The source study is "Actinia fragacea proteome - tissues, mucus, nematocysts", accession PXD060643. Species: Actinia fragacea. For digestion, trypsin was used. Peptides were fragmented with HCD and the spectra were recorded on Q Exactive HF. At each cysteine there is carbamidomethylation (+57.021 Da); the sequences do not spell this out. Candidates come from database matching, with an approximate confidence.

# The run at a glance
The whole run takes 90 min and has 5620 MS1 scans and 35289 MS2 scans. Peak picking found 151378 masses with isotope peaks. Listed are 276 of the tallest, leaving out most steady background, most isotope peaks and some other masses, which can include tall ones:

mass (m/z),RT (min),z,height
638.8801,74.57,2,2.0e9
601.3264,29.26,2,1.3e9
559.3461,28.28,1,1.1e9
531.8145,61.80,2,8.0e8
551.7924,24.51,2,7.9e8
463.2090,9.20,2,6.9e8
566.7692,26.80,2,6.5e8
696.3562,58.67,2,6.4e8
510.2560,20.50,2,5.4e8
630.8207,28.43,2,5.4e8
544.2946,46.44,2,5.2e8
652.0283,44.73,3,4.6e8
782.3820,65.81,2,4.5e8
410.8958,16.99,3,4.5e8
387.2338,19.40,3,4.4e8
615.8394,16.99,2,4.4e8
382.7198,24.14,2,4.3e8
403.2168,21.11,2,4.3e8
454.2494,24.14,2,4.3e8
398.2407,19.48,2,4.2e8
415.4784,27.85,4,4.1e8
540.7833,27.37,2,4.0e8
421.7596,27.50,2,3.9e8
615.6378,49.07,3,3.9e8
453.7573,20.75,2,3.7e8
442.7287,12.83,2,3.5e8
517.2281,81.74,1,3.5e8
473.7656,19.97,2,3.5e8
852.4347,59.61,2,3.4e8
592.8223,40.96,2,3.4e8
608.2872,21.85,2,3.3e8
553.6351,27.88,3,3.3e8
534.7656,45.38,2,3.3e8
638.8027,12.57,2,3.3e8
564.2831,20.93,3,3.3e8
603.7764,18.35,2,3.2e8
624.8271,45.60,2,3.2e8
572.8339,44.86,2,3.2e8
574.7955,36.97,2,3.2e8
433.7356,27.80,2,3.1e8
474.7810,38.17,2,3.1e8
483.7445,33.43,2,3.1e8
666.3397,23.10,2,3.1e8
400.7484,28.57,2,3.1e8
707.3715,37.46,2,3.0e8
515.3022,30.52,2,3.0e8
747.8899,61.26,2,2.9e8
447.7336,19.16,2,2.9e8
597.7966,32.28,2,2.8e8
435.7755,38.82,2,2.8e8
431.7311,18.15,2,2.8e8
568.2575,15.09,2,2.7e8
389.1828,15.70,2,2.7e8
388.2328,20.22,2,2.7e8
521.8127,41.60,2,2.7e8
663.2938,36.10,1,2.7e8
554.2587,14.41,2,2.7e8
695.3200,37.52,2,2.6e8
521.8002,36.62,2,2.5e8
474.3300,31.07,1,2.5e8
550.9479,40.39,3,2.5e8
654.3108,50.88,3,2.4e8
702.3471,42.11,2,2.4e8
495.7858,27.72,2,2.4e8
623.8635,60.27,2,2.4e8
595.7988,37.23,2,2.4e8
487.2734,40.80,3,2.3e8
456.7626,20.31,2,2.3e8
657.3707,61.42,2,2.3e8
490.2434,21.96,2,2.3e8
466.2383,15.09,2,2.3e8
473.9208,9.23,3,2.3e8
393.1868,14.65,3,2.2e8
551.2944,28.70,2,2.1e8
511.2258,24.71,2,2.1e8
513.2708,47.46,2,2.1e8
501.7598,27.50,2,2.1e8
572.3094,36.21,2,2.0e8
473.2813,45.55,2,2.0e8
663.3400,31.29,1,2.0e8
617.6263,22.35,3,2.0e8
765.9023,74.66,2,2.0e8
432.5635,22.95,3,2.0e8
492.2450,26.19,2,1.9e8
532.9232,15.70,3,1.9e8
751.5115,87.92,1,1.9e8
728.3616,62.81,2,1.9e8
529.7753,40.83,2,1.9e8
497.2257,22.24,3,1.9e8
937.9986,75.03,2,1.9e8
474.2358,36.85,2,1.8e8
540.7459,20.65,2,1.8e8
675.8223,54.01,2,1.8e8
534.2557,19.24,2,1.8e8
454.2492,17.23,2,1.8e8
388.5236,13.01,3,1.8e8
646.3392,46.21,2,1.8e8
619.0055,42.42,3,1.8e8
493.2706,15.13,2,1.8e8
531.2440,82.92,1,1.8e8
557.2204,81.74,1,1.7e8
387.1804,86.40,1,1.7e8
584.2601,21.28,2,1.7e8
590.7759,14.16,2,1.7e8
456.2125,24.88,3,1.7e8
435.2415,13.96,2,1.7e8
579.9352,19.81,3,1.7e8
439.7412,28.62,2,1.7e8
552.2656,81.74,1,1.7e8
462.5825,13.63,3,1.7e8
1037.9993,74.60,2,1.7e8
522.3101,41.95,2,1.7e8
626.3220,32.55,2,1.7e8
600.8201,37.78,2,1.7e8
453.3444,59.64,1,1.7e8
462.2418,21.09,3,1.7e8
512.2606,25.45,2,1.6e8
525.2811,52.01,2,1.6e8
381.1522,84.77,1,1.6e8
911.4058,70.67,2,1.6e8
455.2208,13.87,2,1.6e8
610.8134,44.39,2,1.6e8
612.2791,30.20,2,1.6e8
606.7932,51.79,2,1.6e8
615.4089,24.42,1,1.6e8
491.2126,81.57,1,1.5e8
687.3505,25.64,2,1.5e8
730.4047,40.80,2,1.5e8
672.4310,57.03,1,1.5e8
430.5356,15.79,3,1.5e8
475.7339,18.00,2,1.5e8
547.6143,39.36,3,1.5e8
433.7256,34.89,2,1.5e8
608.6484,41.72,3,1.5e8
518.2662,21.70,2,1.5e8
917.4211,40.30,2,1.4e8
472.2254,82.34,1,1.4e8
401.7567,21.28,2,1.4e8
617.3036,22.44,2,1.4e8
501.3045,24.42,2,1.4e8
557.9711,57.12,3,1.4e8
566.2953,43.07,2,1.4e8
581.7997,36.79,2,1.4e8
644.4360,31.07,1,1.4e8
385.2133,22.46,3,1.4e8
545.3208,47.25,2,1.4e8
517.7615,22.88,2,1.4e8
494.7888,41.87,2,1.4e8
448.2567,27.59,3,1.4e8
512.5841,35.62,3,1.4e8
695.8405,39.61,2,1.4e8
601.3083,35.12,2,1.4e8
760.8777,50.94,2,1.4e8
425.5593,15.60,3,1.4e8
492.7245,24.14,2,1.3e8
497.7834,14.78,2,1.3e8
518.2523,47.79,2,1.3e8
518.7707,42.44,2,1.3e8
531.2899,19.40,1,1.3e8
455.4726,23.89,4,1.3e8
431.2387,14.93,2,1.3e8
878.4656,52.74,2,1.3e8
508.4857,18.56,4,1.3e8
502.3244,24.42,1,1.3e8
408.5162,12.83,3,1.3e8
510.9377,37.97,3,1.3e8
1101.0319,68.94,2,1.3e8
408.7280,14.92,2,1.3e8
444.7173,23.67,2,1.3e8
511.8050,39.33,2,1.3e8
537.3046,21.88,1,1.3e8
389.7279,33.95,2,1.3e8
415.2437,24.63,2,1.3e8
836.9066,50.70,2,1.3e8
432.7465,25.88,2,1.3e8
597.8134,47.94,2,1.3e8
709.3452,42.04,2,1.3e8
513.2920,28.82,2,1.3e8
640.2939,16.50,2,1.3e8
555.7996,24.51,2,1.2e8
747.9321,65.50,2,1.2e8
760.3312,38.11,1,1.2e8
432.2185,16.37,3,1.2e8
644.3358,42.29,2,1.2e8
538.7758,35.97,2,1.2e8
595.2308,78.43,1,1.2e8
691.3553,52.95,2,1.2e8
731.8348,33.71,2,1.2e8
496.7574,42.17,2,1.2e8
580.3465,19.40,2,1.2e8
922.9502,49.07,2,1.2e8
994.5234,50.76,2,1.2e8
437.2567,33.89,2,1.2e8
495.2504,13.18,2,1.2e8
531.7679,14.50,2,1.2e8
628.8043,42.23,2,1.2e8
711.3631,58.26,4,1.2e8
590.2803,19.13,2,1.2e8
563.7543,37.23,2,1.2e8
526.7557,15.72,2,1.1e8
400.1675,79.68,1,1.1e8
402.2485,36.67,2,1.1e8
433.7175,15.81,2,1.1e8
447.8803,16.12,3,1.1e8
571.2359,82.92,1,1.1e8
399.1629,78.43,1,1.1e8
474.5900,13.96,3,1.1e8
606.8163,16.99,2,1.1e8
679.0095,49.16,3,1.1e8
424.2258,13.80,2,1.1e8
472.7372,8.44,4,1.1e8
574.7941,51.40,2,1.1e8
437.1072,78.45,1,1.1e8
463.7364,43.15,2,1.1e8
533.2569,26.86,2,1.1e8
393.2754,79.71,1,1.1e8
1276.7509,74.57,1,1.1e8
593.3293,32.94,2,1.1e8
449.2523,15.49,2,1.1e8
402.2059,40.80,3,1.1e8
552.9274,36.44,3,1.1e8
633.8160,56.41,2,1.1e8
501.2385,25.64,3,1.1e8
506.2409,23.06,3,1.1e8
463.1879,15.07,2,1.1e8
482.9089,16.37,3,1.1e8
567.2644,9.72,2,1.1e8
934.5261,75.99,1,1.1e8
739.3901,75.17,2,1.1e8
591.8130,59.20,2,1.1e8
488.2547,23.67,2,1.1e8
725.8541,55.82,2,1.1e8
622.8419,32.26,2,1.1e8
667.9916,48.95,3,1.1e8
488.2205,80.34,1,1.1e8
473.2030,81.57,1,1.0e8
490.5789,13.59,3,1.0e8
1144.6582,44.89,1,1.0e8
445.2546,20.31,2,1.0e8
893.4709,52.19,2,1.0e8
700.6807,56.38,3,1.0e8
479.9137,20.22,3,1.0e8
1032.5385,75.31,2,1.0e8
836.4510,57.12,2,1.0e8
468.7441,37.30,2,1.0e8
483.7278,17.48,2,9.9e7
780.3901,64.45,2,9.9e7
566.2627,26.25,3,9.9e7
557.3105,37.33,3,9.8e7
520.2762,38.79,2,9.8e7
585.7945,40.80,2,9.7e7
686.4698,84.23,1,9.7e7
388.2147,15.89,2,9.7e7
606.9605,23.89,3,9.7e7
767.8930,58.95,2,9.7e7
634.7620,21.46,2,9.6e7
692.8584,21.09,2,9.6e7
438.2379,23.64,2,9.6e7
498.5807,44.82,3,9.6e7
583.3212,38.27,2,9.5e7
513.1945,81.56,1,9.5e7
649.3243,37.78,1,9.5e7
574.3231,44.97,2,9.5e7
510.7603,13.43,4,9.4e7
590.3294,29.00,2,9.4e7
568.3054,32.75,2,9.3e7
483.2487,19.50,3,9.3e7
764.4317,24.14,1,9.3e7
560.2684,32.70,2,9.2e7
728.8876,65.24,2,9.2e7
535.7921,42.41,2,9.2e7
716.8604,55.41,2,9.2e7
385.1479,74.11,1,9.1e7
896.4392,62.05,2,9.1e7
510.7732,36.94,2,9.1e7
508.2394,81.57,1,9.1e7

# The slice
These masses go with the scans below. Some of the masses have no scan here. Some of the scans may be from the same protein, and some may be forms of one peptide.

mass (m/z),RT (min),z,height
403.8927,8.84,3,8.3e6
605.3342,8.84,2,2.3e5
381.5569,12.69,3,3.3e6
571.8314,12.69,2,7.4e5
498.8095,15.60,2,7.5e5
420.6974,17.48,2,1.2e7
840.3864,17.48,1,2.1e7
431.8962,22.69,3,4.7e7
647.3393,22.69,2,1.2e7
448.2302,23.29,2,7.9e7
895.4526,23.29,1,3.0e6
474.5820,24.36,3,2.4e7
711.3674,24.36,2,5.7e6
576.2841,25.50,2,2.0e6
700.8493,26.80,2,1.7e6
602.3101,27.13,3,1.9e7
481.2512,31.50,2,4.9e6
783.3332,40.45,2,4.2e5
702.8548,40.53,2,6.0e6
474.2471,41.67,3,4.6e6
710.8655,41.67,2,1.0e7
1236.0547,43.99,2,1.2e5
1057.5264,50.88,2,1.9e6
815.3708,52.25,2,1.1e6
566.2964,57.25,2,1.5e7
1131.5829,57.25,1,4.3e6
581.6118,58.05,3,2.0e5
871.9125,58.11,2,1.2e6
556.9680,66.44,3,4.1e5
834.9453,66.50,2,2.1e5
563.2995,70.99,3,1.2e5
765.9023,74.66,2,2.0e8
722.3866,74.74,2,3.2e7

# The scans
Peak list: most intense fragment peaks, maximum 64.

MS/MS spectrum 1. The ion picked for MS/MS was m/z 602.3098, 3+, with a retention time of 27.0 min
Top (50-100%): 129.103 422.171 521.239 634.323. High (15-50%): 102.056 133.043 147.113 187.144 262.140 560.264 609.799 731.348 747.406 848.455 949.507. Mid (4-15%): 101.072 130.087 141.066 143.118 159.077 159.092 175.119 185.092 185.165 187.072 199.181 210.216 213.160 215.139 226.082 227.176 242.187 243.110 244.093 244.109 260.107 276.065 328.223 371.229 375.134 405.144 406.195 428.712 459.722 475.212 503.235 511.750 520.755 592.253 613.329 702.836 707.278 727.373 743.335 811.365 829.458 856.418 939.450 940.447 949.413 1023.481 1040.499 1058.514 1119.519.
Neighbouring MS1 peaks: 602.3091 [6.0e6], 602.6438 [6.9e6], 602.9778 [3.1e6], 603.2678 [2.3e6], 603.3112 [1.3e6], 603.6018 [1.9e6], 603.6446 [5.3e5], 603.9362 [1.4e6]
Suggested sequence: unknown

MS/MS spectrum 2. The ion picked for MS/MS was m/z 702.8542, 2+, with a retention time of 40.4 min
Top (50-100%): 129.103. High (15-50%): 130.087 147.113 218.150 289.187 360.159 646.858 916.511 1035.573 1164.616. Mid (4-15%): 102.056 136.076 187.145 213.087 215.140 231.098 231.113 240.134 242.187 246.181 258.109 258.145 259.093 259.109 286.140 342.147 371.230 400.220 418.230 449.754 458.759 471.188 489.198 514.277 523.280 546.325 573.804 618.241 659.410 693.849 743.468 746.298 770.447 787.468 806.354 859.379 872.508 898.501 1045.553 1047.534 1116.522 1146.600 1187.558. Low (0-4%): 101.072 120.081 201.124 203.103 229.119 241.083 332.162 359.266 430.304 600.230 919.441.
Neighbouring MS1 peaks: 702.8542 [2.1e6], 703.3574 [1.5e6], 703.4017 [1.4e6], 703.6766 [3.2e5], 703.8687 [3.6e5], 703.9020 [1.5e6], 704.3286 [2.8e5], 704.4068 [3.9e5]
Suggested sequence: (-17.03)-QFTEEQLKEAAK
Confidence: high
From: Myophilin-like isoform X1 (LOC116302598, A0A6P8IMJ4, Actinia tenebrosa)
Peak annotations: 147.113 -> y1, 218.150 -> y2, 289.187 -> y3, 418.230 -> y4, 546.325 -> y5, 659.410 -> y6, 787.468 -> y7, 916.511 -> y8, 458.759 -> y8++, 1045.553 -> y9, 523.280 -> y9++, 1146.600 -> y10, 573.804 -> y10++, 259.109 -> b2, 360.159 -> b3, 489.198 -> b4, 618.241 -> b5, 746.298 -> b6, 859.379 -> b7, 1116.522 -> b9, 1187.558 -> b10, 129.103 -> y1-H2O, 130.087 -> y1-NH3, 201.124 -> y2-NH3, 400.220 -> y4-H2O, 770.447 -> y7-NH3, 898.501 -> y8-H2O, 449.754 -> y8-H2O++, 514.277 -> y9-H2O++, 342.147 -> b3-H2O, 471.188 -> b4-H2O, 600.230 -> b5-H2O, 231.113 -> a2, 332.162 -> a3, 693.849 -> prec-H2O++, 203.103 -> internal TE-CO, 213.087 -> internal TE-H2O, 231.098 -> internal TE, 240.134 -> internal KE-H2O, 241.083 -> internal EE-H2O, 258.109 -> internal EQ, 258.145 -> internal KE, 259.093 -> internal EE, 101.072 -> immonium Q, 102.056 -> immonium E, 120.081 -> immonium F
Likely also present: IKEYEAELALVK (2+, m/z 703.40): 242.187 -> b2, 246.181 -> y2, 359.266 -> y3, 371.230 -> b3, 430.304 -> y4, 743.468 -> y7, 872.508 -> y8, 1035.573 -> y9, 1047.534 -> b9, 1164.616 -> y10

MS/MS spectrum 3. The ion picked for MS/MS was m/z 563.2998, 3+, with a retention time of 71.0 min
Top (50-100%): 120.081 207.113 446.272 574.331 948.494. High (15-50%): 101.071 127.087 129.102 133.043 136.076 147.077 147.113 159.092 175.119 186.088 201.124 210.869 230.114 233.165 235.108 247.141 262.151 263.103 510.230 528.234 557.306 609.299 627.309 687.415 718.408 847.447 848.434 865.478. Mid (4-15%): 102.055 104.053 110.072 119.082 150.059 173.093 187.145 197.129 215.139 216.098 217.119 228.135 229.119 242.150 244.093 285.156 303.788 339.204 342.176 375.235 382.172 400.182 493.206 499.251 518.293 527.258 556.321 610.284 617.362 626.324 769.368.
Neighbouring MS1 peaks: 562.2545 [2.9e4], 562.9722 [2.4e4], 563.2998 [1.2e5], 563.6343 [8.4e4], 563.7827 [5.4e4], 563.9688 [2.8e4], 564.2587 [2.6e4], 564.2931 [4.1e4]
Suggested sequence: QN(+0.98)VGQVITCLQALSR
Confidence: low
Close rivals: Q(+0.98)NVGQVITCLQALSR (very low)
From: Myophilin-like isoform X1 (LOC116302598, A0A6P8IMJ4, Actinia tenebrosa)
Peak annotations (first sequence): 175.119 -> y1, 262.151 -> y2, 375.235 -> y3, 446.272 -> y4, 574.331 -> y5, 687.415 -> y6, 847.447 -> y7, 948.494 -> y8, 244.093 -> b2, 400.182 -> b4, 627.309 -> b6, 556.321 -> y5-H2O, 382.172 -> b4-H2O, 510.230 -> b5-H2O, 609.299 -> b6-H2O, 610.284 -> b6-NH3, 101.071 -> a1, 216.098 -> a2, 285.156 -> internal VGQ, 133.043 -> immonium C(cam)

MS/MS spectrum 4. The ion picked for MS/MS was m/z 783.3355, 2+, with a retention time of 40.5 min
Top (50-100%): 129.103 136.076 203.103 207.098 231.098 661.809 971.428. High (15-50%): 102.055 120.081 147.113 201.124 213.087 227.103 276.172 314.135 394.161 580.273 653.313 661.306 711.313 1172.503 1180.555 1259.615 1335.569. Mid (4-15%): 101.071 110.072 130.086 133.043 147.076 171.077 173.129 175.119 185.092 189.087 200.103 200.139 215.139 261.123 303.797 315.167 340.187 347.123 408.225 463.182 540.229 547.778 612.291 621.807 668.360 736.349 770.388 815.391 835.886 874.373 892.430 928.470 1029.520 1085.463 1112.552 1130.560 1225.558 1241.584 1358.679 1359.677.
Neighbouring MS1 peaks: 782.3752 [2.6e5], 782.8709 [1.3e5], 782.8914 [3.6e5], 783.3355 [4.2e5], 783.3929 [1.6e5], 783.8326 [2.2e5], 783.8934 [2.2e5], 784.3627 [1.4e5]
Suggested sequence: TEYSNPYMGDNFK
Confidence: high
From: Phosphatidylinositol transfer protein alpha isoform-like (LOC116294861, A0A6P8HSI4, Actinia tenebrosa)
Peak annotations: 147.113 -> y1, 408.225 -> y3, 580.273 -> y5, 711.313 -> y6, 874.373 -> y7, 971.428 -> y8, 1085.463 -> y9, 1172.503 -> y10, 1335.569 -> y11, 231.098 -> b2, 394.161 -> b3, 129.103 -> y1-H2O, 130.086 -> y1-NH3, 276.172 -> y2-H2O, 213.087 -> b2-H2O, 463.182 -> b4-H2O, 203.103 -> a2, 261.123 -> internal PY, 102.055 -> immonium E, 120.081 -> immonium F, 136.076 -> immonium Y

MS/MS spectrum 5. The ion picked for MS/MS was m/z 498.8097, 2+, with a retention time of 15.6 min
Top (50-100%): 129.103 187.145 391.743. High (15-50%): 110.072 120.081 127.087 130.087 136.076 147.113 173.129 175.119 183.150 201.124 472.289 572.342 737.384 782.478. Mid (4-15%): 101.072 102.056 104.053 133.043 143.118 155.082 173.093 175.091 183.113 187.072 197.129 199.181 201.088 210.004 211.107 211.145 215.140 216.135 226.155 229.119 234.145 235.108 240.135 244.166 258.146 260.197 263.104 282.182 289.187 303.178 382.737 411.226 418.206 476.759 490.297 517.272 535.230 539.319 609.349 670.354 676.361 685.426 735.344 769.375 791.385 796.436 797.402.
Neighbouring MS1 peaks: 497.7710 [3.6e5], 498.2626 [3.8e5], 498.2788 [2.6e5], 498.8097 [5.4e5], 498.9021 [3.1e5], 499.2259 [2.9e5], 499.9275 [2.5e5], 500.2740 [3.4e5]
Suggested sequence: TIPLAEKPK
Confidence: high
From: Microtubule-associated protein futsch-like isoform X1 (LOC116292168, A0A6P8HHH8, Actinia tenebrosa)
Peak annotations: 147.113 -> y1, 244.166 -> y2, 572.342 -> y5, 685.426 -> y6, 782.478 -> y7, 391.743 -> y7++, 215.140 -> b2, 129.103 -> y1-H2O, 130.087 -> y1-NH3, 226.155 -> y2-H2O, 382.737 -> y7-H2O++, 197.129 -> b2-H2O, 187.145 -> a2, 490.297 -> prec-NH3++, 282.182 -> internal PLA, 411.226 -> internal PLAE, 539.319 -> internal PLAEK, 102.056 -> immonium E

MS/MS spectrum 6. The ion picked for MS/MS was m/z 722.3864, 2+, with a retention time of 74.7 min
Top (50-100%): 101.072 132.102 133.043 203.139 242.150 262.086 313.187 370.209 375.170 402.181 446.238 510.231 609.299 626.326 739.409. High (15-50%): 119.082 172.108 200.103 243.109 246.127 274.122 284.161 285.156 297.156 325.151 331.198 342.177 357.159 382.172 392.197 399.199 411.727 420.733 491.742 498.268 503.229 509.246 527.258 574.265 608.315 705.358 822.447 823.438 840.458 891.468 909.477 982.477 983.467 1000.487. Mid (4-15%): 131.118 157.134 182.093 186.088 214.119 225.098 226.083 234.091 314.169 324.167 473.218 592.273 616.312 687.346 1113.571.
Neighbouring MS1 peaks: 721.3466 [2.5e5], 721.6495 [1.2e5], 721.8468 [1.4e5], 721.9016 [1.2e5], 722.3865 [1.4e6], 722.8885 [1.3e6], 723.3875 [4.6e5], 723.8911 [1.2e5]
Suggested sequence: QNVGQVITCLQAL
Confidence: high
From: Myophilin-like isoform X1 (LOC116302598, A0A6P8IMJ4, Actinia tenebrosa)
Peak annotations: 132.102 -> y1, 203.139 -> y2, 331.198 -> y3, 705.358 -> y6, 243.109 -> b2, 342.177 -> b3, 399.199 -> b4, 527.258 -> b5, 626.326 -> b6, 739.409 -> b7, 840.458 -> b8, 1000.487 -> b9, 1113.571 -> b10, 313.187 -> y3-H2O, 314.169 -> y3-NH3, 687.346 -> y6-H2O, 225.098 -> b2-H2O, 226.083 -> b2-NH3, 324.167 -> b3-H2O, 325.151 -> b3-NH3, 382.172 -> b4-NH3, 509.246 -> b5-H2O, 510.231 -> b5-NH3, 608.315 -> b6-H2O, 609.299 -> b6-NH3, 822.447 -> b8-H2O, 823.438 -> b8-NH3, 982.477 -> b9-H2O, 983.467 -> b9-NH3, 101.072 -> a1, 172.108 -> internal QA-CO, 186.088 -> internal GQ, 200.103 -> internal QA, 214.119 -> internal NV, 234.091 -> internal TC-CO, 242.150 -> internal LQ, 246.127 -> internal CL-CO, 262.086 -> internal TC, 274.122 -> internal CL, 285.156 -> internal VGQ, 357.159 -> internal ITC-H2O, 375.170 -> internal ITC, 402.181 -> internal CLQ, 473.218 -> internal CLQA, 503.229 -> internal TCLQ, 133.043 -> immonium C(cam)

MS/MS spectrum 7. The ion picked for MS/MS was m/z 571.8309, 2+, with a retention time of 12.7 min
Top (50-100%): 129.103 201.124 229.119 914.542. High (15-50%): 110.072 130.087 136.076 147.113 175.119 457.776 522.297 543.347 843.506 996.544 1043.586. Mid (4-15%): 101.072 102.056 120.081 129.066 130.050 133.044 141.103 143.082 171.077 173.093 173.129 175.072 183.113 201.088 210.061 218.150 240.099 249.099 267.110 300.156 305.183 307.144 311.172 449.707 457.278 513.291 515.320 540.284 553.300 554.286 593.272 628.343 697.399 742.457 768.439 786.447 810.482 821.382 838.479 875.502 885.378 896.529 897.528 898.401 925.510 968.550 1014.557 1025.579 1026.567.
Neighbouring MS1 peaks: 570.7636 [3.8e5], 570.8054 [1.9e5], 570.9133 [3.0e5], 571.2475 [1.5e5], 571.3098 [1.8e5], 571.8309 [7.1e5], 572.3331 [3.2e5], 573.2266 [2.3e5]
Suggested sequence: VEATARPLSAK
Confidence: high
From: Microtubule-associated protein futsch-like isoform X1 (LOC116292168, A0A6P8HHH8, Actinia tenebrosa)
Peak annotations: 147.113 -> y1, 218.150 -> y2, 305.183 -> y3, 515.320 -> y5, 742.457 -> y7, 843.506 -> y8, 914.542 -> y9, 457.776 -> y9++, 1043.586 -> y10, 522.297 -> y10++, 229.119 -> b2, 300.156 -> b3, 628.343 -> b6, 838.479 -> b8, 925.510 -> b9, 996.544 -> b10, 129.103 -> y1-H2O, 130.087 -> y1-NH3, 896.529 -> y9-H2O, 1025.579 -> y10-H2O, 1026.567 -> y10-NH3, 513.291 -> y10-H2O++, 201.124 -> a2, 810.482 -> a8, 968.550 -> a10, 173.093 -> internal AT, 201.088 -> internal EA, 102.056 -> immonium E, 897.528 -> y9-H2O isotope

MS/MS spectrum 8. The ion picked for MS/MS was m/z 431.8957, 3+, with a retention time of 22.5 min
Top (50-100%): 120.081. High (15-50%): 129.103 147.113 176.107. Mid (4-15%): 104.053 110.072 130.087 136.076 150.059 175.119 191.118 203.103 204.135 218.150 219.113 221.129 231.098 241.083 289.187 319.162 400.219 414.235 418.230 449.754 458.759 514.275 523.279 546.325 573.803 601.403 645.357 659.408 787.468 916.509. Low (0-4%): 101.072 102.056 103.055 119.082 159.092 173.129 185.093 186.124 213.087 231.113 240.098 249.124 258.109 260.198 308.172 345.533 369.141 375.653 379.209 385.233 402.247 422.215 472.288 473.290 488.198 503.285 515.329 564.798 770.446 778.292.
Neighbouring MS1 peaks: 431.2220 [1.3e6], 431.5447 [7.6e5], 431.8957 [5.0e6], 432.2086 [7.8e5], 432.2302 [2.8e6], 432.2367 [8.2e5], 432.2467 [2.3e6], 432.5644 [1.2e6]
Against scan 2, this peptide measures about 111.03 Da lighter. The peaks in common include that scan's y4, y5, y6, y7, y8, y8++, y9++ and y10++. Moved by the same mass: scan 2's b3 to 249.124 (b2 here).
Suggested sequence: FTEEQLKEAAK
Confidence: high
From: Myophilin-like isoform X1 (LOC116302598, A0A6P8IMJ4, Actinia tenebrosa)
Peak annotations: 147.113 -> y1, 218.150 -> y2, 289.187 -> y3, 418.230 -> y4, 546.325 -> y5, 659.408 -> y6, 787.468 -> y7, 916.509 -> y8, 458.759 -> y8++, 523.279 -> y9++, 573.803 -> y10++, 249.124 -> b2, 129.103 -> y1-H2O, 130.087 -> y1-NH3, 400.219 -> y4-H2O, 770.446 -> y7-NH3, 385.233 -> y7-H2O++, 449.754 -> y8-H2O++, 514.275 -> y9-H2O++, 564.798 -> y10-H2O++, 231.113 -> b2-H2O, 221.129 -> a2, 203.103 -> internal TE-CO, 213.087 -> internal TE-H2O, 231.098 -> internal TE, 240.098 -> internal EQ-H2O, 258.109 -> internal EQ, 488.198 -> internal TEEQ, 101.072 -> immonium Q, 102.056 -> immonium E, 120.081 -> immonium F

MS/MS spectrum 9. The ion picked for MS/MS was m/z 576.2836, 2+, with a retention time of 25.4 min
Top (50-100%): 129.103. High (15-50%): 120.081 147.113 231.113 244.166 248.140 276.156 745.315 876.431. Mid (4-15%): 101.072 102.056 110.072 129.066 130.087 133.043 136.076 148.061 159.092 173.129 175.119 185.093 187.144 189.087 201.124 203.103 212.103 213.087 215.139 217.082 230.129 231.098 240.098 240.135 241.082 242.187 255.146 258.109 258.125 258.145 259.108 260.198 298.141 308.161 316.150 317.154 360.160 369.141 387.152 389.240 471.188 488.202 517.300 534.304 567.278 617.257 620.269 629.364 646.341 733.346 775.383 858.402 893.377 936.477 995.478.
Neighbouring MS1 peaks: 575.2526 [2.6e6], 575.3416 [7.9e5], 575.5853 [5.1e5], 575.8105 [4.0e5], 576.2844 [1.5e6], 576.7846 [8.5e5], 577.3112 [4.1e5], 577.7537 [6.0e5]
Suggested sequence: QFTEEQLKE
Confidence: high
From: Myophilin-like isoform X1 (LOC116302598, A0A6P8IMJ4, Actinia tenebrosa)
Peak annotations: 148.061 -> y1, 276.156 -> y2, 389.240 -> y3, 517.300 -> y4, 646.341 -> y5, 775.383 -> y6, 876.431 -> y7, 258.145 -> y2-H2O, 258.125 -> b2-H2O, 259.108 -> b2-NH3, 360.160 -> b3-NH3, 617.257 -> b5-H2O, 745.315 -> b6-H2O, 858.402 -> b7-H2O, 101.072 -> a1, 248.140 -> a2, 567.278 -> prec-H2O++, 369.141 -> internal EEQ-H2O, 387.152 -> internal EEQ, 488.202 -> internal TEEQ, 102.056 -> immonium E, 120.081 -> immonium F

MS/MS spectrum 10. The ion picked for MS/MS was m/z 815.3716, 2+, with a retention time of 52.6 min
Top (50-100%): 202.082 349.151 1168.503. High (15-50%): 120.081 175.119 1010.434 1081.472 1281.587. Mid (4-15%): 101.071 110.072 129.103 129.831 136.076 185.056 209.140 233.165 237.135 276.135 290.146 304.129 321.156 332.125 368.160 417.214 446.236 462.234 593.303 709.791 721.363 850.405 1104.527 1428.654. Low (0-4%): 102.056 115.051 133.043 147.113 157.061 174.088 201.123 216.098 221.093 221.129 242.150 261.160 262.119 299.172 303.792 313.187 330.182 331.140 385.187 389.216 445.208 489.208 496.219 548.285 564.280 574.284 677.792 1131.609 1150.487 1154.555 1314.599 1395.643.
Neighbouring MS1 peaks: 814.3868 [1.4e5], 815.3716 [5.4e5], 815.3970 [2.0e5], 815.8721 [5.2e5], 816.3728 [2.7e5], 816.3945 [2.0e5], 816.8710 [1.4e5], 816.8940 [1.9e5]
Suggested sequence: SNFLSACEQFGVDR
Confidence: high
From: Myophilin-like isoform X1 (LOC116302598, A0A6P8IMJ4, Actinia tenebrosa)
Peak annotations: 175.119 -> y1, 290.146 -> y2, 389.216 -> y3, 446.236 -> y4, 593.303 -> y5, 721.363 -> y6, 850.405 -> y7, 1010.434 -> y8, 1081.472 -> y9, 1168.503 -> y10, 1281.587 -> y11, 1428.654 -> y12, 202.082 -> b2, 349.151 -> b3, 462.234 -> b4, 1150.487 -> y10-H2O, 185.056 -> b2-NH3, 331.140 -> b3-H2O, 332.125 -> b3-NH3, 445.208 -> b4-NH3, 174.088 -> a2, 321.156 -> a3, 201.123 -> internal LS, 233.165 -> internal FL-CO, 261.160 -> internal FL, 262.119 -> internal NF, 276.135 -> internal QF, 101.071 -> immonium Q, 102.056 -> immonium E, 120.081 -> immonium F, 133.043 -> immonium C(cam)

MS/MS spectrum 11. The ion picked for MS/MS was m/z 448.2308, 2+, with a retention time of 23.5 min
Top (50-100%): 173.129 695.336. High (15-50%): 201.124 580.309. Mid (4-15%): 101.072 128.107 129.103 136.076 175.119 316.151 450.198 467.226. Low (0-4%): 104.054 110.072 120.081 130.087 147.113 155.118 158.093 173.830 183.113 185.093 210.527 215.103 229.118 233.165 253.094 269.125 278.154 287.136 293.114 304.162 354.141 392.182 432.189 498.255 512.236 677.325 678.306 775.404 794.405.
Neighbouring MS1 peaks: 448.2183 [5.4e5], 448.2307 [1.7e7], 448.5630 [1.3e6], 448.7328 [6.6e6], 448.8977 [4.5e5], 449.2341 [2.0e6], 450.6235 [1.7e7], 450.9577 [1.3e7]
Suggested sequence: TVDLYER
Confidence: high
From: Myophilin-like isoform X1 (LOC116302598, A0A6P8IMJ4, Actinia tenebrosa)
Peak annotations: 175.119 -> y1, 304.162 -> y2, 467.226 -> y3, 580.309 -> y4, 695.336 -> y5, 794.405 -> y6, 201.124 -> b2, 316.151 -> b3, 158.093 -> y1-NH3, 287.136 -> y2-NH3, 450.198 -> y3-NH3, 677.325 -> y5-H2O, 678.306 -> y5-NH3, 183.113 -> b2-H2O, 173.129 -> a2, 215.103 -> internal VD, 229.118 -> internal DL, 293.114 -> internal YE, 392.182 -> internal DLY, 136.076 -> immonium Y

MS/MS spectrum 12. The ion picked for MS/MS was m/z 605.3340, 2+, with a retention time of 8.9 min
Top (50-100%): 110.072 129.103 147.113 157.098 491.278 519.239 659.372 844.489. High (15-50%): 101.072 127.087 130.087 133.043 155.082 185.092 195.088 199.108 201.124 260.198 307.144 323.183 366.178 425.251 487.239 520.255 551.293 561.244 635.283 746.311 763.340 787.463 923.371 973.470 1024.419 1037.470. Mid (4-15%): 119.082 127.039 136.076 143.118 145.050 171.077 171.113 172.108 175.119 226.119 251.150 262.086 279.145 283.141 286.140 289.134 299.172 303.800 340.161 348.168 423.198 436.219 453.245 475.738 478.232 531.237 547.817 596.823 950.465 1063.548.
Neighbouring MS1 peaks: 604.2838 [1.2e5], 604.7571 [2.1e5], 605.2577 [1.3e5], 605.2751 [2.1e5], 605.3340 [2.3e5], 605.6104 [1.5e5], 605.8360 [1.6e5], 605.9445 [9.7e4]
Suggested sequence: DIHGKPGSASLK
Confidence: high
From: Microtubule-associated protein futsch-like isoform X1 (LOC116292168, A0A6P8HHH8, Actinia tenebrosa)
Peak annotations: 147.113 -> y1, 260.198 -> y2, 659.372 -> y7, 787.463 -> y8, 844.489 -> y9, 491.278 -> y10++, 547.817 -> y11++, 366.178 -> b3, 423.198 -> b4, 551.293 -> b5, 950.465 -> b10, 475.738 -> b10++, 1063.548 -> b11, 129.103 -> y1-H2O, 130.087 -> y1-NH3, 348.168 -> b3-H2O, 201.124 -> a2, 596.823 -> prec-NH3++, 323.183 -> internal HGK, 110.072 -> immonium H

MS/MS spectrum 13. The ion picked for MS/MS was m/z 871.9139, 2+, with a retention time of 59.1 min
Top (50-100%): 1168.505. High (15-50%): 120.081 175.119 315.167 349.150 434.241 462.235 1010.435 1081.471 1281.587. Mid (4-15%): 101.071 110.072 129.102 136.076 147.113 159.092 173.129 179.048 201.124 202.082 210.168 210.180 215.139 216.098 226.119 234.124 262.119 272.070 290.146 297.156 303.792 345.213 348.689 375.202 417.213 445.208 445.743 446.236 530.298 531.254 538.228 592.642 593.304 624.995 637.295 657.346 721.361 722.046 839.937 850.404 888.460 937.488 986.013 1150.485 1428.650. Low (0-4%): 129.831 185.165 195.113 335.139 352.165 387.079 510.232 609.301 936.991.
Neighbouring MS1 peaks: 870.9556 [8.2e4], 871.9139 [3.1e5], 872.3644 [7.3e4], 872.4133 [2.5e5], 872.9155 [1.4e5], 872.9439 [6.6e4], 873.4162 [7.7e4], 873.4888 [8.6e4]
Compared with scan 10, this peptide measures about 113.08 Da heavier. Recurring here: scan 10's y5, y6, y7, y8, y9, y10, y11 and y12. Shifted by that mass: scan 10's b2 to 315.167 (b3 here), b3 to 462.235 (b4 here).
Suggested sequence: ISNFLSACEQFGVDR
Confidence: high
From: Myophilin-like isoform X1 (LOC116302598, A0A6P8IMJ4, Actinia tenebrosa)
Peak annotations: 175.119 -> y1, 290.146 -> y2, 446.236 -> y4, 593.304 -> y5, 721.361 -> y6, 850.404 -> y7, 1010.435 -> y8, 1081.471 -> y9, 1168.505 -> y10, 1281.587 -> y11, 1428.650 -> y12, 201.124 -> b2, 315.167 -> b3, 462.235 -> b4, 1150.485 -> y10-H2O, 297.156 -> b3-H2O, 445.208 -> b4-NH3, 173.129 -> a2, 434.241 -> a4, 202.082 -> internal SN, 234.124 -> internal NF-CO, 262.119 -> internal NF, 349.150 -> internal SNF, 375.202 -> internal NFL, 101.071 -> immonium Q, 120.081 -> immonium F

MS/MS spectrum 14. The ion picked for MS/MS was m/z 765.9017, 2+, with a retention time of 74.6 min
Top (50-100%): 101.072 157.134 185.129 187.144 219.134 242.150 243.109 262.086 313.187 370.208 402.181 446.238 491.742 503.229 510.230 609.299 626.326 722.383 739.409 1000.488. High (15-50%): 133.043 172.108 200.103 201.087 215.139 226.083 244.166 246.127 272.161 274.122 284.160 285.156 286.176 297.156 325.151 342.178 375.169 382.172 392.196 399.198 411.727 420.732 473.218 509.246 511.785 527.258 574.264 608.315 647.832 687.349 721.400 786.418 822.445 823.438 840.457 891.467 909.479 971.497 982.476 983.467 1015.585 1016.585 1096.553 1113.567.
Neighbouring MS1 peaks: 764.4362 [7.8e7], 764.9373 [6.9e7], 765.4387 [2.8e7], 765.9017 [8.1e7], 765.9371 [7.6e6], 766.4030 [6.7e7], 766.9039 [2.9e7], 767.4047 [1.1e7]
Relative to scan 6, the neutral mass is about 87.03 Da heavier. Shared peaks include that scan's b3, b4, b5, b6, b7, b8, b9 and b10. Shifted by that mass: scan 6's y1 to 219.134 (y2 here).
Suggested sequence: QNVGQVITCLQALS
Confidence: high
From: Myophilin-like isoform X1 (LOC116302598, A0A6P8IMJ4, Actinia tenebrosa)
Peak annotations: 219.134 -> y2, 243.109 -> b2, 342.178 -> b3, 399.198 -> b4, 527.258 -> b5, 626.326 -> b6, 739.409 -> b7, 840.457 -> b8, 1000.488 -> b9, 1113.567 -> b10, 272.161 -> y3-H2O, 226.083 -> b2-NH3, 325.151 -> b3-NH3, 382.172 -> b4-NH3, 509.246 -> b5-H2O, 510.230 -> b5-NH3, 608.315 -> b6-H2O, 609.299 -> b6-NH3, 721.400 -> b7-H2O, 722.383 -> b7-NH3, 822.445 -> b8-H2O, 823.438 -> b8-NH3, 982.476 -> b9-H2O, 983.467 -> b9-NH3, 1096.553 -> b10-NH3, 101.072 -> a1, 157.134 -> internal AL-CO, 172.108 -> internal QA-CO, 185.129 -> internal AL, 187.144 -> internal IT-CO, 200.103 -> internal QA, 215.139 -> internal IT, 242.150 -> internal LQ, 246.127 -> internal CL-CO, 262.086 -> internal TC, 274.122 -> internal CL, 285.156 -> internal VGQ, 313.187 -> internal LQA, 375.169 -> internal ITC, 402.181 -> internal CLQ, 473.218 -> internal CLQA, 503.229 -> internal TCLQ, 133.043 -> immonium C(cam)

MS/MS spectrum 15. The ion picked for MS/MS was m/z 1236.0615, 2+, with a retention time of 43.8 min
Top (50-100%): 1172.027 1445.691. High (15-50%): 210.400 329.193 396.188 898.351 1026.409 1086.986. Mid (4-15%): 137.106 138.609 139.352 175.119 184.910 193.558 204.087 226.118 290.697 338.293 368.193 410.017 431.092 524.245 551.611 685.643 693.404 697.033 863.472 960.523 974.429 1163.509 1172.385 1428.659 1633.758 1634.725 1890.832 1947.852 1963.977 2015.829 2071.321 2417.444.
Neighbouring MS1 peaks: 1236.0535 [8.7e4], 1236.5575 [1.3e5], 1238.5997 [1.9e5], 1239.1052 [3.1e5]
Suggested sequence: GAP(+15.99)GPQGPCGMPGNCGPP(+15.99)GPPGLPGR
Confidence: very low
From: Cuticle collagen 1-like (LOC116296469, A0A6P8I6L0, Actinia tenebrosa), if the peptide is right
Peak annotations: 175.119 -> y1, 329.193 -> y3, 693.404 -> y7, 863.472 -> y9, 960.523 -> y10, 1445.691 -> y15, 1633.758 -> y17, 1890.832 -> y19, 1947.852 -> y20, 974.429 -> y20++, 1086.986 -> y22++, 1172.027 -> y24++, 396.188 -> b5, 524.245 -> b6, 1026.409 -> b11, 1428.659 -> y15-NH3, 1163.509 -> y24-NH3++, 368.193 -> a5, 226.118 -> internal PQ

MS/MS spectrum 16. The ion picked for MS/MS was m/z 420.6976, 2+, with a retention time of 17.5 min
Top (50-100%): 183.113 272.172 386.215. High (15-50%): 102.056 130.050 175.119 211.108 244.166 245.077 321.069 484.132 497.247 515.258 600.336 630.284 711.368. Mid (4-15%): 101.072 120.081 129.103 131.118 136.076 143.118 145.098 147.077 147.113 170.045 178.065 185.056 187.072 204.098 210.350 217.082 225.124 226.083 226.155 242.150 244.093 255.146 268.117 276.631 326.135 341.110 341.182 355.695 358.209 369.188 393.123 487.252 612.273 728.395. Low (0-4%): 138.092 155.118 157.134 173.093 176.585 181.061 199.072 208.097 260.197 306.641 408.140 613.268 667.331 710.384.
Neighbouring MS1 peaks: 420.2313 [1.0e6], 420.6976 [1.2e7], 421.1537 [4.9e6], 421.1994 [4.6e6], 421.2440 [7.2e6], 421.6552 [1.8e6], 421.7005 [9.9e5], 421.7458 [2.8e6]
Suggested sequence: (-17.03)-QVDENPR
Confidence: high
From: Myophilin-like isoform X1 (LOC116302598, A0A6P8IMJ4, Actinia tenebrosa)
Peak annotations: 175.119 -> y1, 272.172 -> y2, 386.215 -> y3, 515.258 -> y4, 630.284 -> y5, 211.108 -> b2, 326.135 -> b3, 255.146 -> y2-NH3, 369.188 -> y3-NH3, 497.247 -> y4-H2O, 612.273 -> y5-H2O, 306.641 -> y5-H2O++, 183.113 -> a2, 217.082 -> internal DE-CO, 226.083 -> internal EN-H2O, 244.093 -> internal EN, 245.077 -> internal DE, 101.072 -> immonium Q, 102.056 -> immonium E

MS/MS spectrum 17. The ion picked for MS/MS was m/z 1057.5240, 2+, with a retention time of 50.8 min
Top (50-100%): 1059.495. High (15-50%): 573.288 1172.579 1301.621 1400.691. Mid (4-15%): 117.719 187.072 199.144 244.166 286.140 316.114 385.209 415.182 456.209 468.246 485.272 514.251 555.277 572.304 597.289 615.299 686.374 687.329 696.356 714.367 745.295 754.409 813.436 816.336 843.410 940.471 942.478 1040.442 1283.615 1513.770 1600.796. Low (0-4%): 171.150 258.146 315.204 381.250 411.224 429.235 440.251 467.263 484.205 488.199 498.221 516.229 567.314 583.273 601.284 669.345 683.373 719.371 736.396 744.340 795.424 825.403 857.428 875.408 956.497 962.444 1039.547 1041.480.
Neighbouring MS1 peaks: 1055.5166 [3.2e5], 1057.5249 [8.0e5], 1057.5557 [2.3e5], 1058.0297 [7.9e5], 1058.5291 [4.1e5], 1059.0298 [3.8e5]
Suggested sequence: VVGEESLVEIPSSTDQEAPK
Confidence: fairly high
From: Microtubule-associated protein futsch-like isoform X1 (LOC116292168, A0A6P8HHH8, Actinia tenebrosa)
Peak annotations: 244.166 -> y2, 315.204 -> y3, 572.304 -> y5, 687.329 -> y6, 875.408 -> y8, 962.444 -> y9, 1059.495 -> y10, 1172.579 -> y11, 1301.621 -> y12, 1400.691 -> y13, 1513.770 -> y14, 1600.796 -> y15, 199.144 -> b2, 385.209 -> b4, 514.251 -> b5, 601.284 -> b6, 714.367 -> b7, 813.436 -> b8, 942.478 -> b9, 555.277 -> y5-NH3, 1041.480 -> y10-H2O, 1283.615 -> y12-H2O, 583.273 -> b6-H2O, 696.356 -> b7-H2O, 795.424 -> b8-H2O, 171.150 -> a2, 573.288 -> a6, 686.374 -> a7, 187.072 -> internal GE, 286.140 -> internal VGE, 316.114 -> internal GEE, 415.182 -> internal VGEE, 429.235 -> internal ESLV, 488.199 -> internal PSSTD

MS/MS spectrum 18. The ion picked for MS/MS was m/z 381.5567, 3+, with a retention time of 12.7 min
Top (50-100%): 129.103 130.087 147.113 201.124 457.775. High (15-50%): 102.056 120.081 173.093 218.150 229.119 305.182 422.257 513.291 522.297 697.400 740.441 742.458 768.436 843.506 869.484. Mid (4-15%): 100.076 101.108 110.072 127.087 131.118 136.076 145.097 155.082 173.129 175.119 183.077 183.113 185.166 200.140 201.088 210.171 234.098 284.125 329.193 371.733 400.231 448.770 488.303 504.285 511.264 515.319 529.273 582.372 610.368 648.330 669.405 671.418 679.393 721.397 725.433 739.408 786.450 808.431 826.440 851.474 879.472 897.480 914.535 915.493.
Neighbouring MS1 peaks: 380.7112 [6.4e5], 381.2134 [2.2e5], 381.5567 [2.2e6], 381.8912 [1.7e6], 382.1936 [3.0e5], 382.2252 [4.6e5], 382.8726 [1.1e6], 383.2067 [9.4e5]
Same neutral mass as scan 7, in a different charge state and at about the same time. Recurring here: scan 7's y2, y3, y5, y7, y8, y9, y9++ and y10++.
Suggested sequence: VEATARPLSAK
Confidence: high
From: Microtubule-associated protein futsch-like isoform X1 (LOC116292168, A0A6P8HHH8, Actinia tenebrosa)
Peak annotations: 147.113 -> y1, 218.150 -> y2, 305.182 -> y3, 515.319 -> y5, 671.418 -> y6, 742.458 -> y7, 371.733 -> y7++, 843.506 -> y8, 422.257 -> y8++, 914.535 -> y9, 457.775 -> y9++, 522.297 -> y10++, 229.119 -> b2, 129.103 -> y1-H2O, 130.087 -> y1-NH3, 200.140 -> y2-H2O, 725.433 -> y7-NH3, 448.770 -> y9-H2O++, 513.291 -> y10-H2O++, 201.124 -> a2, 145.097 -> internal AT-CO, 155.082 -> internal AT-H2O, 173.093 -> internal AT, 183.077 -> internal EA-H2O, 201.088 -> internal EA, 329.193 -> internal TAR, 400.231 -> internal ATAR, 101.108 -> immonium K, 102.056 -> immonium E

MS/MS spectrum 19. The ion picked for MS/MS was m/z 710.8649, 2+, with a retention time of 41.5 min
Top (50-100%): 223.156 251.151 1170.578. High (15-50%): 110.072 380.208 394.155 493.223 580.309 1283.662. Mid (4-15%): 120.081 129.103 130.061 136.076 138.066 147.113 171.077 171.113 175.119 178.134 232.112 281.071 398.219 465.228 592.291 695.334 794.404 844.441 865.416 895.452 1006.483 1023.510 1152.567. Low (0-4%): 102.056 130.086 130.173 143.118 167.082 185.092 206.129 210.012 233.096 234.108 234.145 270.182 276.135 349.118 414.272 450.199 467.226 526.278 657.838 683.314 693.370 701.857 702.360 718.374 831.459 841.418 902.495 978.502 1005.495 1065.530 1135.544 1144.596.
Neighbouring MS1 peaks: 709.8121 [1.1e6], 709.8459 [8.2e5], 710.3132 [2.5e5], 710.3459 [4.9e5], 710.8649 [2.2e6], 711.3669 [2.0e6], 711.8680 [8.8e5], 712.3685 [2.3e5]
Against scan 11, this peptide measures about 525.27 Da heavier. The peaks in common include that scan's y1, y3, y4, y5 and y6. Shifted by that mass: scan 11's b3 to 841.418 (b7 here).
Suggested sequence: HIFQTVDLYER
Confidence: high
From: Myophilin-like isoform X1 (LOC116302598, A0A6P8IMJ4, Actinia tenebrosa)
Peak annotations: 175.119 -> y1, 467.226 -> y3, 580.309 -> y4, 695.334 -> y5, 794.404 -> y6, 895.452 -> y7, 1023.510 -> y8, 1170.578 -> y9, 1283.662 -> y10, 251.151 -> b2, 398.219 -> b3, 526.278 -> b4, 841.418 -> b7, 450.199 -> y3-NH3, 1005.495 -> y8-H2O, 1006.483 -> y8-NH3, 1152.567 -> y9-H2O, 380.208 -> b3-H2O, 223.156 -> a2, 701.857 -> prec-H2O++, 276.135 -> internal FQ, 102.056 -> immonium E, 110.072 -> immonium H, 120.081 -> immonium F, 136.076 -> immonium Y, 702.360 -> prec-H2O++ isotope

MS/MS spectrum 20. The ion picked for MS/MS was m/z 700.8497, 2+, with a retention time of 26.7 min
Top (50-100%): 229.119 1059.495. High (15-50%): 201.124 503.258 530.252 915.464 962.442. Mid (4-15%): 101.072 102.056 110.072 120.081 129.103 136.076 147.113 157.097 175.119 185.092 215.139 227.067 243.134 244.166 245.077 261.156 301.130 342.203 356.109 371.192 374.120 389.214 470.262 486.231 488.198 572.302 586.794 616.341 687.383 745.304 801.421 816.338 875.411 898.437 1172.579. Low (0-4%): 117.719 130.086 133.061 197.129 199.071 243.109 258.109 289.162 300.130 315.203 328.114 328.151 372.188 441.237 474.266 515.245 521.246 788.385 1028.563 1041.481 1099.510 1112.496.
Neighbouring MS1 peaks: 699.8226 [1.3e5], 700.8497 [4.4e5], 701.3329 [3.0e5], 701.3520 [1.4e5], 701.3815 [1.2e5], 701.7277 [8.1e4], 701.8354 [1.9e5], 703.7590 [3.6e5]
Against scan 17, the neutral mass is about 713.35 Da lighter. Recurring here: scan 17's y2, y3, y5, y8, y9, y10 and y11.
Suggested sequence: VEIPSSTDQEAPK
Confidence: high
From: Microtubule-associated protein futsch-like isoform X1 (LOC116292168, A0A6P8HHH8, Actinia tenebrosa)
Peak annotations: 147.113 -> y1, 244.166 -> y2, 315.203 -> y3, 572.302 -> y5, 788.385 -> y7, 875.411 -> y8, 962.442 -> y9, 1059.495 -> y10, 530.252 -> y10++, 1172.579 -> y11, 586.794 -> y11++, 229.119 -> b2, 342.203 -> b3, 129.103 -> y1-H2O, 130.086 -> y1-NH3, 1041.481 -> y10-H2O, 521.246 -> y10-H2O++, 201.124 -> a2, 157.097 -> internal PS-CO, 185.092 -> internal PS, 215.139 -> internal EI-CO, 243.134 -> internal EI, 258.109 -> internal QE, 488.198 -> internal PSSTD, 101.072 -> immonium Q, 102.056 -> immonium E

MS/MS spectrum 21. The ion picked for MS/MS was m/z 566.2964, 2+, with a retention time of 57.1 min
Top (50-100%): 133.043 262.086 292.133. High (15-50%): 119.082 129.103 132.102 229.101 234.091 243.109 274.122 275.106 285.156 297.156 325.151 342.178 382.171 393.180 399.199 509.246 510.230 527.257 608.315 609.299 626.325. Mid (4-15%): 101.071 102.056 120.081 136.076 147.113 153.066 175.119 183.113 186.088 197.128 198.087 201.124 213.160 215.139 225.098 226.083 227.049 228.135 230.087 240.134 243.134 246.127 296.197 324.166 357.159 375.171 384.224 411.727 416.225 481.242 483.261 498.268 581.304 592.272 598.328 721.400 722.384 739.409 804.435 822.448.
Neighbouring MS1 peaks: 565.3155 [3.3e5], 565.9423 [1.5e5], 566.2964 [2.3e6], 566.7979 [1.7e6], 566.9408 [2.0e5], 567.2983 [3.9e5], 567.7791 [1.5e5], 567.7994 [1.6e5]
Compared with scan 6, the neutral mass is about 312.18 Da lighter. Recurring here: scan 6's b2, b3, b4, b5, b6, b7 and y1. Moved by the same mass: scan 6's y6 to 393.180 (y3 here).
Suggested sequence: QNVGQVITCL
Confidence: high
From: Myophilin-like isoform X1 (LOC116302598, A0A6P8IMJ4, Actinia tenebrosa)
Peak annotations: 132.102 -> y1, 292.133 -> y2, 393.180 -> y3, 243.109 -> b2, 342.178 -> b3, 399.199 -> b4, 527.257 -> b5, 626.325 -> b6, 739.409 -> b7, 274.122 -> y2-H2O, 375.171 -> y3-H2O, 225.098 -> b2-H2O, 226.083 -> b2-NH3, 324.166 -> b3-H2O, 325.151 -> b3-NH3, 382.171 -> b4-NH3, 509.246 -> b5-H2O, 510.230 -> b5-NH3, 608.315 -> b6-H2O, 609.299 -> b6-NH3, 721.400 -> b7-H2O, 722.384 -> b7-NH3, 822.448 -> b8-H2O, 101.071 -> a1, 598.328 -> a6, 186.088 -> internal GQ, 197.128 -> internal IT-H2O, 213.160 -> internal VI, 215.139 -> internal IT, 228.135 -> internal QV, 234.091 -> internal TC-CO, 262.086 -> internal TC, 285.156 -> internal VGQ, 384.224 -> internal VGQV, 133.043 -> immonium C(cam)

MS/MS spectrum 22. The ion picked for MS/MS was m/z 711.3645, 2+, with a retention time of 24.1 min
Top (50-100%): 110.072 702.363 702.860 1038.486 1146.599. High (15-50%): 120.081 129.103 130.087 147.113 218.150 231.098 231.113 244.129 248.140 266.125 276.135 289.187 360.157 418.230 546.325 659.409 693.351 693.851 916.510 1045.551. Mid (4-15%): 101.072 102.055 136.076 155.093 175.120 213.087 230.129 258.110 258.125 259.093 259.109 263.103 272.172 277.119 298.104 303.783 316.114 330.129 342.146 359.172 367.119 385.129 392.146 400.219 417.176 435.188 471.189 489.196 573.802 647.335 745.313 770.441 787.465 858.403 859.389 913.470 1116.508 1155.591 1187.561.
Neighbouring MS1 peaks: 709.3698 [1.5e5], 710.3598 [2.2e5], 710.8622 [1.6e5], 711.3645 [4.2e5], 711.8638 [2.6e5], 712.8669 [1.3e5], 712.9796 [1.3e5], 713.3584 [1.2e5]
Relative to scan 2, this peptide measures about 17.02 Da heavier. Shared peaks include scan 2's y4, y5, y6, y7, y8, y9, y10 and y10++. Moved by the same mass: that scan's b2 to 276.135.
Suggested sequence: QFTEEQLKEAAK
Confidence: fairly high
From: Myophilin-like isoform X1 (LOC116302598, A0A6P8IMJ4, Actinia tenebrosa)
Peak annotations: 147.113 -> y1, 218.150 -> y2, 289.187 -> y3, 418.230 -> y4, 546.325 -> y5, 659.409 -> y6, 787.465 -> y7, 916.510 -> y8, 1045.551 -> y9, 1146.599 -> y10, 573.802 -> y10++, 647.335 -> y11++, 276.135 -> b2, 129.103 -> y1-H2O, 130.087 -> y1-NH3, 400.219 -> y4-H2O, 770.441 -> y7-NH3, 258.125 -> b2-H2O, 259.109 -> b2-NH3, 359.172 -> b3-H2O, 360.157 -> b3-NH3, 489.196 -> b4-NH3, 745.313 -> b6-H2O, 858.403 -> b7-H2O, 859.389 -> b7-NH3, 1187.561 -> b10-NH3, 101.072 -> a1, 248.140 -> a2, 702.363 -> prec-H2O++, 702.860 -> prec-NH3++, 213.087 -> internal TE-H2O, 231.098 -> internal TE, 258.110 -> internal EQ, 259.093 -> internal EE, 102.055 -> immonium E, 120.081 -> immonium F

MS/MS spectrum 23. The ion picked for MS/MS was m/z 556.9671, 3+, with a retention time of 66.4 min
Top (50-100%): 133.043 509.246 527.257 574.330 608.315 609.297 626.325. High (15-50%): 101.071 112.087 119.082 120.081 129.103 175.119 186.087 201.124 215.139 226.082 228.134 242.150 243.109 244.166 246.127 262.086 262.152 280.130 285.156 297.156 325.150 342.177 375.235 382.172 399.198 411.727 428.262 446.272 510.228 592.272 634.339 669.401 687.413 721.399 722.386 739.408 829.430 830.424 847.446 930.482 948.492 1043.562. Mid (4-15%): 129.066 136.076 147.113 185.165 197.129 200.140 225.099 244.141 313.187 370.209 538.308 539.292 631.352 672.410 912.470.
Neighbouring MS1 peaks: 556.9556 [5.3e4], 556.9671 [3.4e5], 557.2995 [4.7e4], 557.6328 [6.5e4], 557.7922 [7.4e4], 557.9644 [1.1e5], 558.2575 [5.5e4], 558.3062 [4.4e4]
Compared with scan 14, the neutral mass is about 138.09 Da heavier. Shared peaks include scan 14's b2, b3, b4, b5, b6 and b7.
Suggested sequence: QNVGQVIT(-18.01)CLQALSR
Confidence: fairly high
From: Myophilin-like isoform X1 (LOC116302598, A0A6P8IMJ4, Actinia tenebrosa)
Peak annotations: 175.119 -> y1, 262.152 -> y2, 375.235 -> y3, 446.272 -> y4, 574.330 -> y5, 687.413 -> y6, 847.446 -> y7, 930.482 -> y8, 1043.562 -> y9, 243.109 -> b2, 342.177 -> b3, 399.198 -> b4, 527.257 -> b5, 626.325 -> b6, 739.408 -> b7, 244.141 -> y2-H2O, 428.262 -> y4-H2O, 669.401 -> y6-H2O, 829.430 -> y7-H2O, 830.424 -> y7-NH3, 912.470 -> y8-H2O, 225.099 -> b2-H2O, 226.082 -> b2-NH3, 325.150 -> b3-NH3, 382.172 -> b4-NH3, 509.246 -> b5-H2O, 510.228 -> b5-NH3, 608.315 -> b6-H2O, 609.297 -> b6-NH3, 721.399 -> b7-H2O, 722.386 -> b7-NH3, 101.071 -> a1, 186.087 -> internal GQ, 197.129 -> internal IT(-18.01), 200.140 -> internal QV-CO, 201.124 -> internal LS, 228.134 -> internal QV, 242.150 -> internal LQ, 285.156 -> internal VGQ, 313.187 -> internal LQA, 112.087 -> immonium R-NH3, 133.043 -> immonium C(cam)

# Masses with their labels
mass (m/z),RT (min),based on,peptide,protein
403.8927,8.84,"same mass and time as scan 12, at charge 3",DIHGKPGSASLK,Microtubule-associated protein futsch-like isoform X1 (A0A6P8HHH8)
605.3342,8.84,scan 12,DIHGKPGSASLK,Microtubule-associated protein futsch-like isoform X1 (A0A6P8HHH8)
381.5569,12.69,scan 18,VEATARPLSAK,Microtubule-associated protein futsch-like isoform X1 (A0A6P8HHH8)
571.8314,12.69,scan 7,VEATARPLSAK,Microtubule-associated protein futsch-like isoform X1 (A0A6P8HHH8)
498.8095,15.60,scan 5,TIPLAEKPK,Microtubule-associated protein futsch-like isoform X1 (A0A6P8HHH8)
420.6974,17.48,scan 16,(-17.03)-QVDENPR,Myophilin-like isoform X1 (A0A6P8IMJ4)
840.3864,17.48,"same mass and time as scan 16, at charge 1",(-17.03)-QVDENPR,Myophilin-like isoform X1 (A0A6P8IMJ4)
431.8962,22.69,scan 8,FTEEQLKEAAK,Myophilin-like isoform X1 (A0A6P8IMJ4)
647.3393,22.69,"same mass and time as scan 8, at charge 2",FTEEQLKEAAK,Myophilin-like isoform X1 (A0A6P8IMJ4)
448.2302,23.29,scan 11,TVDLYER,Myophilin-like isoform X1 (A0A6P8IMJ4)
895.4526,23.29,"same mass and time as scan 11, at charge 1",TVDLYER,Myophilin-like isoform X1 (A0A6P8IMJ4)
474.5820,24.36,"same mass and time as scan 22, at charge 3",QFTEEQLKEAAK,Myophilin-like isoform X1 (A0A6P8IMJ4)
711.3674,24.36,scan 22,QFTEEQLKEAAK,Myophilin-like isoform X1 (A0A6P8IMJ4)
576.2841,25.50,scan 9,QFTEEQLKE,Myophilin-like isoform X1 (A0A6P8IMJ4)
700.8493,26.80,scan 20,VEIPSSTDQEAPK,Microtubule-associated protein futsch-like isoform X1 (A0A6P8HHH8)
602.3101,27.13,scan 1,not assigned,-
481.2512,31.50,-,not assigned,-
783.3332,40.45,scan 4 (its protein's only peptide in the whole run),TEYSNPYMGDNFK,Phosphatidylinositol transfer protein alpha isoform-like (A0A6P8HSI4) (rests on one peptide)
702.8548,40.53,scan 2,(-17.03)-QFTEEQLKEAAK,Myophilin-like isoform X1 (A0A6P8IMJ4)
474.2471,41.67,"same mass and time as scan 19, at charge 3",HIFQTVDLYER,Myophilin-like isoform X1 (A0A6P8IMJ4)
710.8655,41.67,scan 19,HIFQTVDLYER,Myophilin-like isoform X1 (A0A6P8IMJ4)
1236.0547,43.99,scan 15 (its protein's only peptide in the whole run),GAP(+15.99)GPQGPCGMPGNCGPP(+15.99)GPPGLPGR (only a guess),"Cuticle collagen 1-like (A0A6P8I6L0), if the peptide is right (rests on one peptide)"
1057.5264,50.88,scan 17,VVGEESLVEIPSSTDQEAPK,Microtubule-associated protein futsch-like isoform X1 (A0A6P8HHH8)
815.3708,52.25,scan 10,SNFLSACEQFGVDR,Myophilin-like isoform X1 (A0A6P8IMJ4)
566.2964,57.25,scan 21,QNVGQVITCL,Myophilin-like isoform X1 (A0A6P8IMJ4)
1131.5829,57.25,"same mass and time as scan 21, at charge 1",QNVGQVITCL,Myophilin-like isoform X1 (A0A6P8IMJ4)
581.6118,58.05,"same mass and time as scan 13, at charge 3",ISNFLSACEQFGVDR,Myophilin-like isoform X1 (A0A6P8IMJ4)
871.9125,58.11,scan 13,ISNFLSACEQFGVDR,Myophilin-like isoform X1 (A0A6P8IMJ4)
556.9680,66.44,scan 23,QNVGQVIT(-18.01)CLQALSR,Myophilin-like isoform X1 (A0A6P8IMJ4)
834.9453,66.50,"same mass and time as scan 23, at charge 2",QNVGQVIT(-18.01)CLQALSR,Myophilin-like isoform X1 (A0A6P8IMJ4)
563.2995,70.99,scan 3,QN(+0.98)VGQVITCLQALSR (site uncertain),Myophilin-like isoform X1 (A0A6P8IMJ4)
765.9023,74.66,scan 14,QNVGQVITCLQALS,Myophilin-like isoform X1 (A0A6P8IMJ4)
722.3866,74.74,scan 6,QNVGQVITCLQAL,Myophilin-like isoform X1 (A0A6P8IMJ4)

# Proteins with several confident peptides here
- Scans 2, 3, 6, 8, 9, 10, 11, 13, 14, 16, 19, 21, 22 and 23: 12 peptides of Myophilin-like isoform X1 (LOC116302598, A0A6P8IMJ4, Actinia tenebrosa). These scans cover residues 93-107, 109-134 and 150-168 of its 171 residues.
- Scans 5, 7, 12, 17, 18 and 20: 5 peptides of Microtubule-associated protein futsch-like isoform X1 (LOC116292168, A0A6P8HHH8, Actinia tenebrosa). These scans cover residues 604-623, 1007-1015, 1204-1214 and 1298-1309 of its 1438 residues.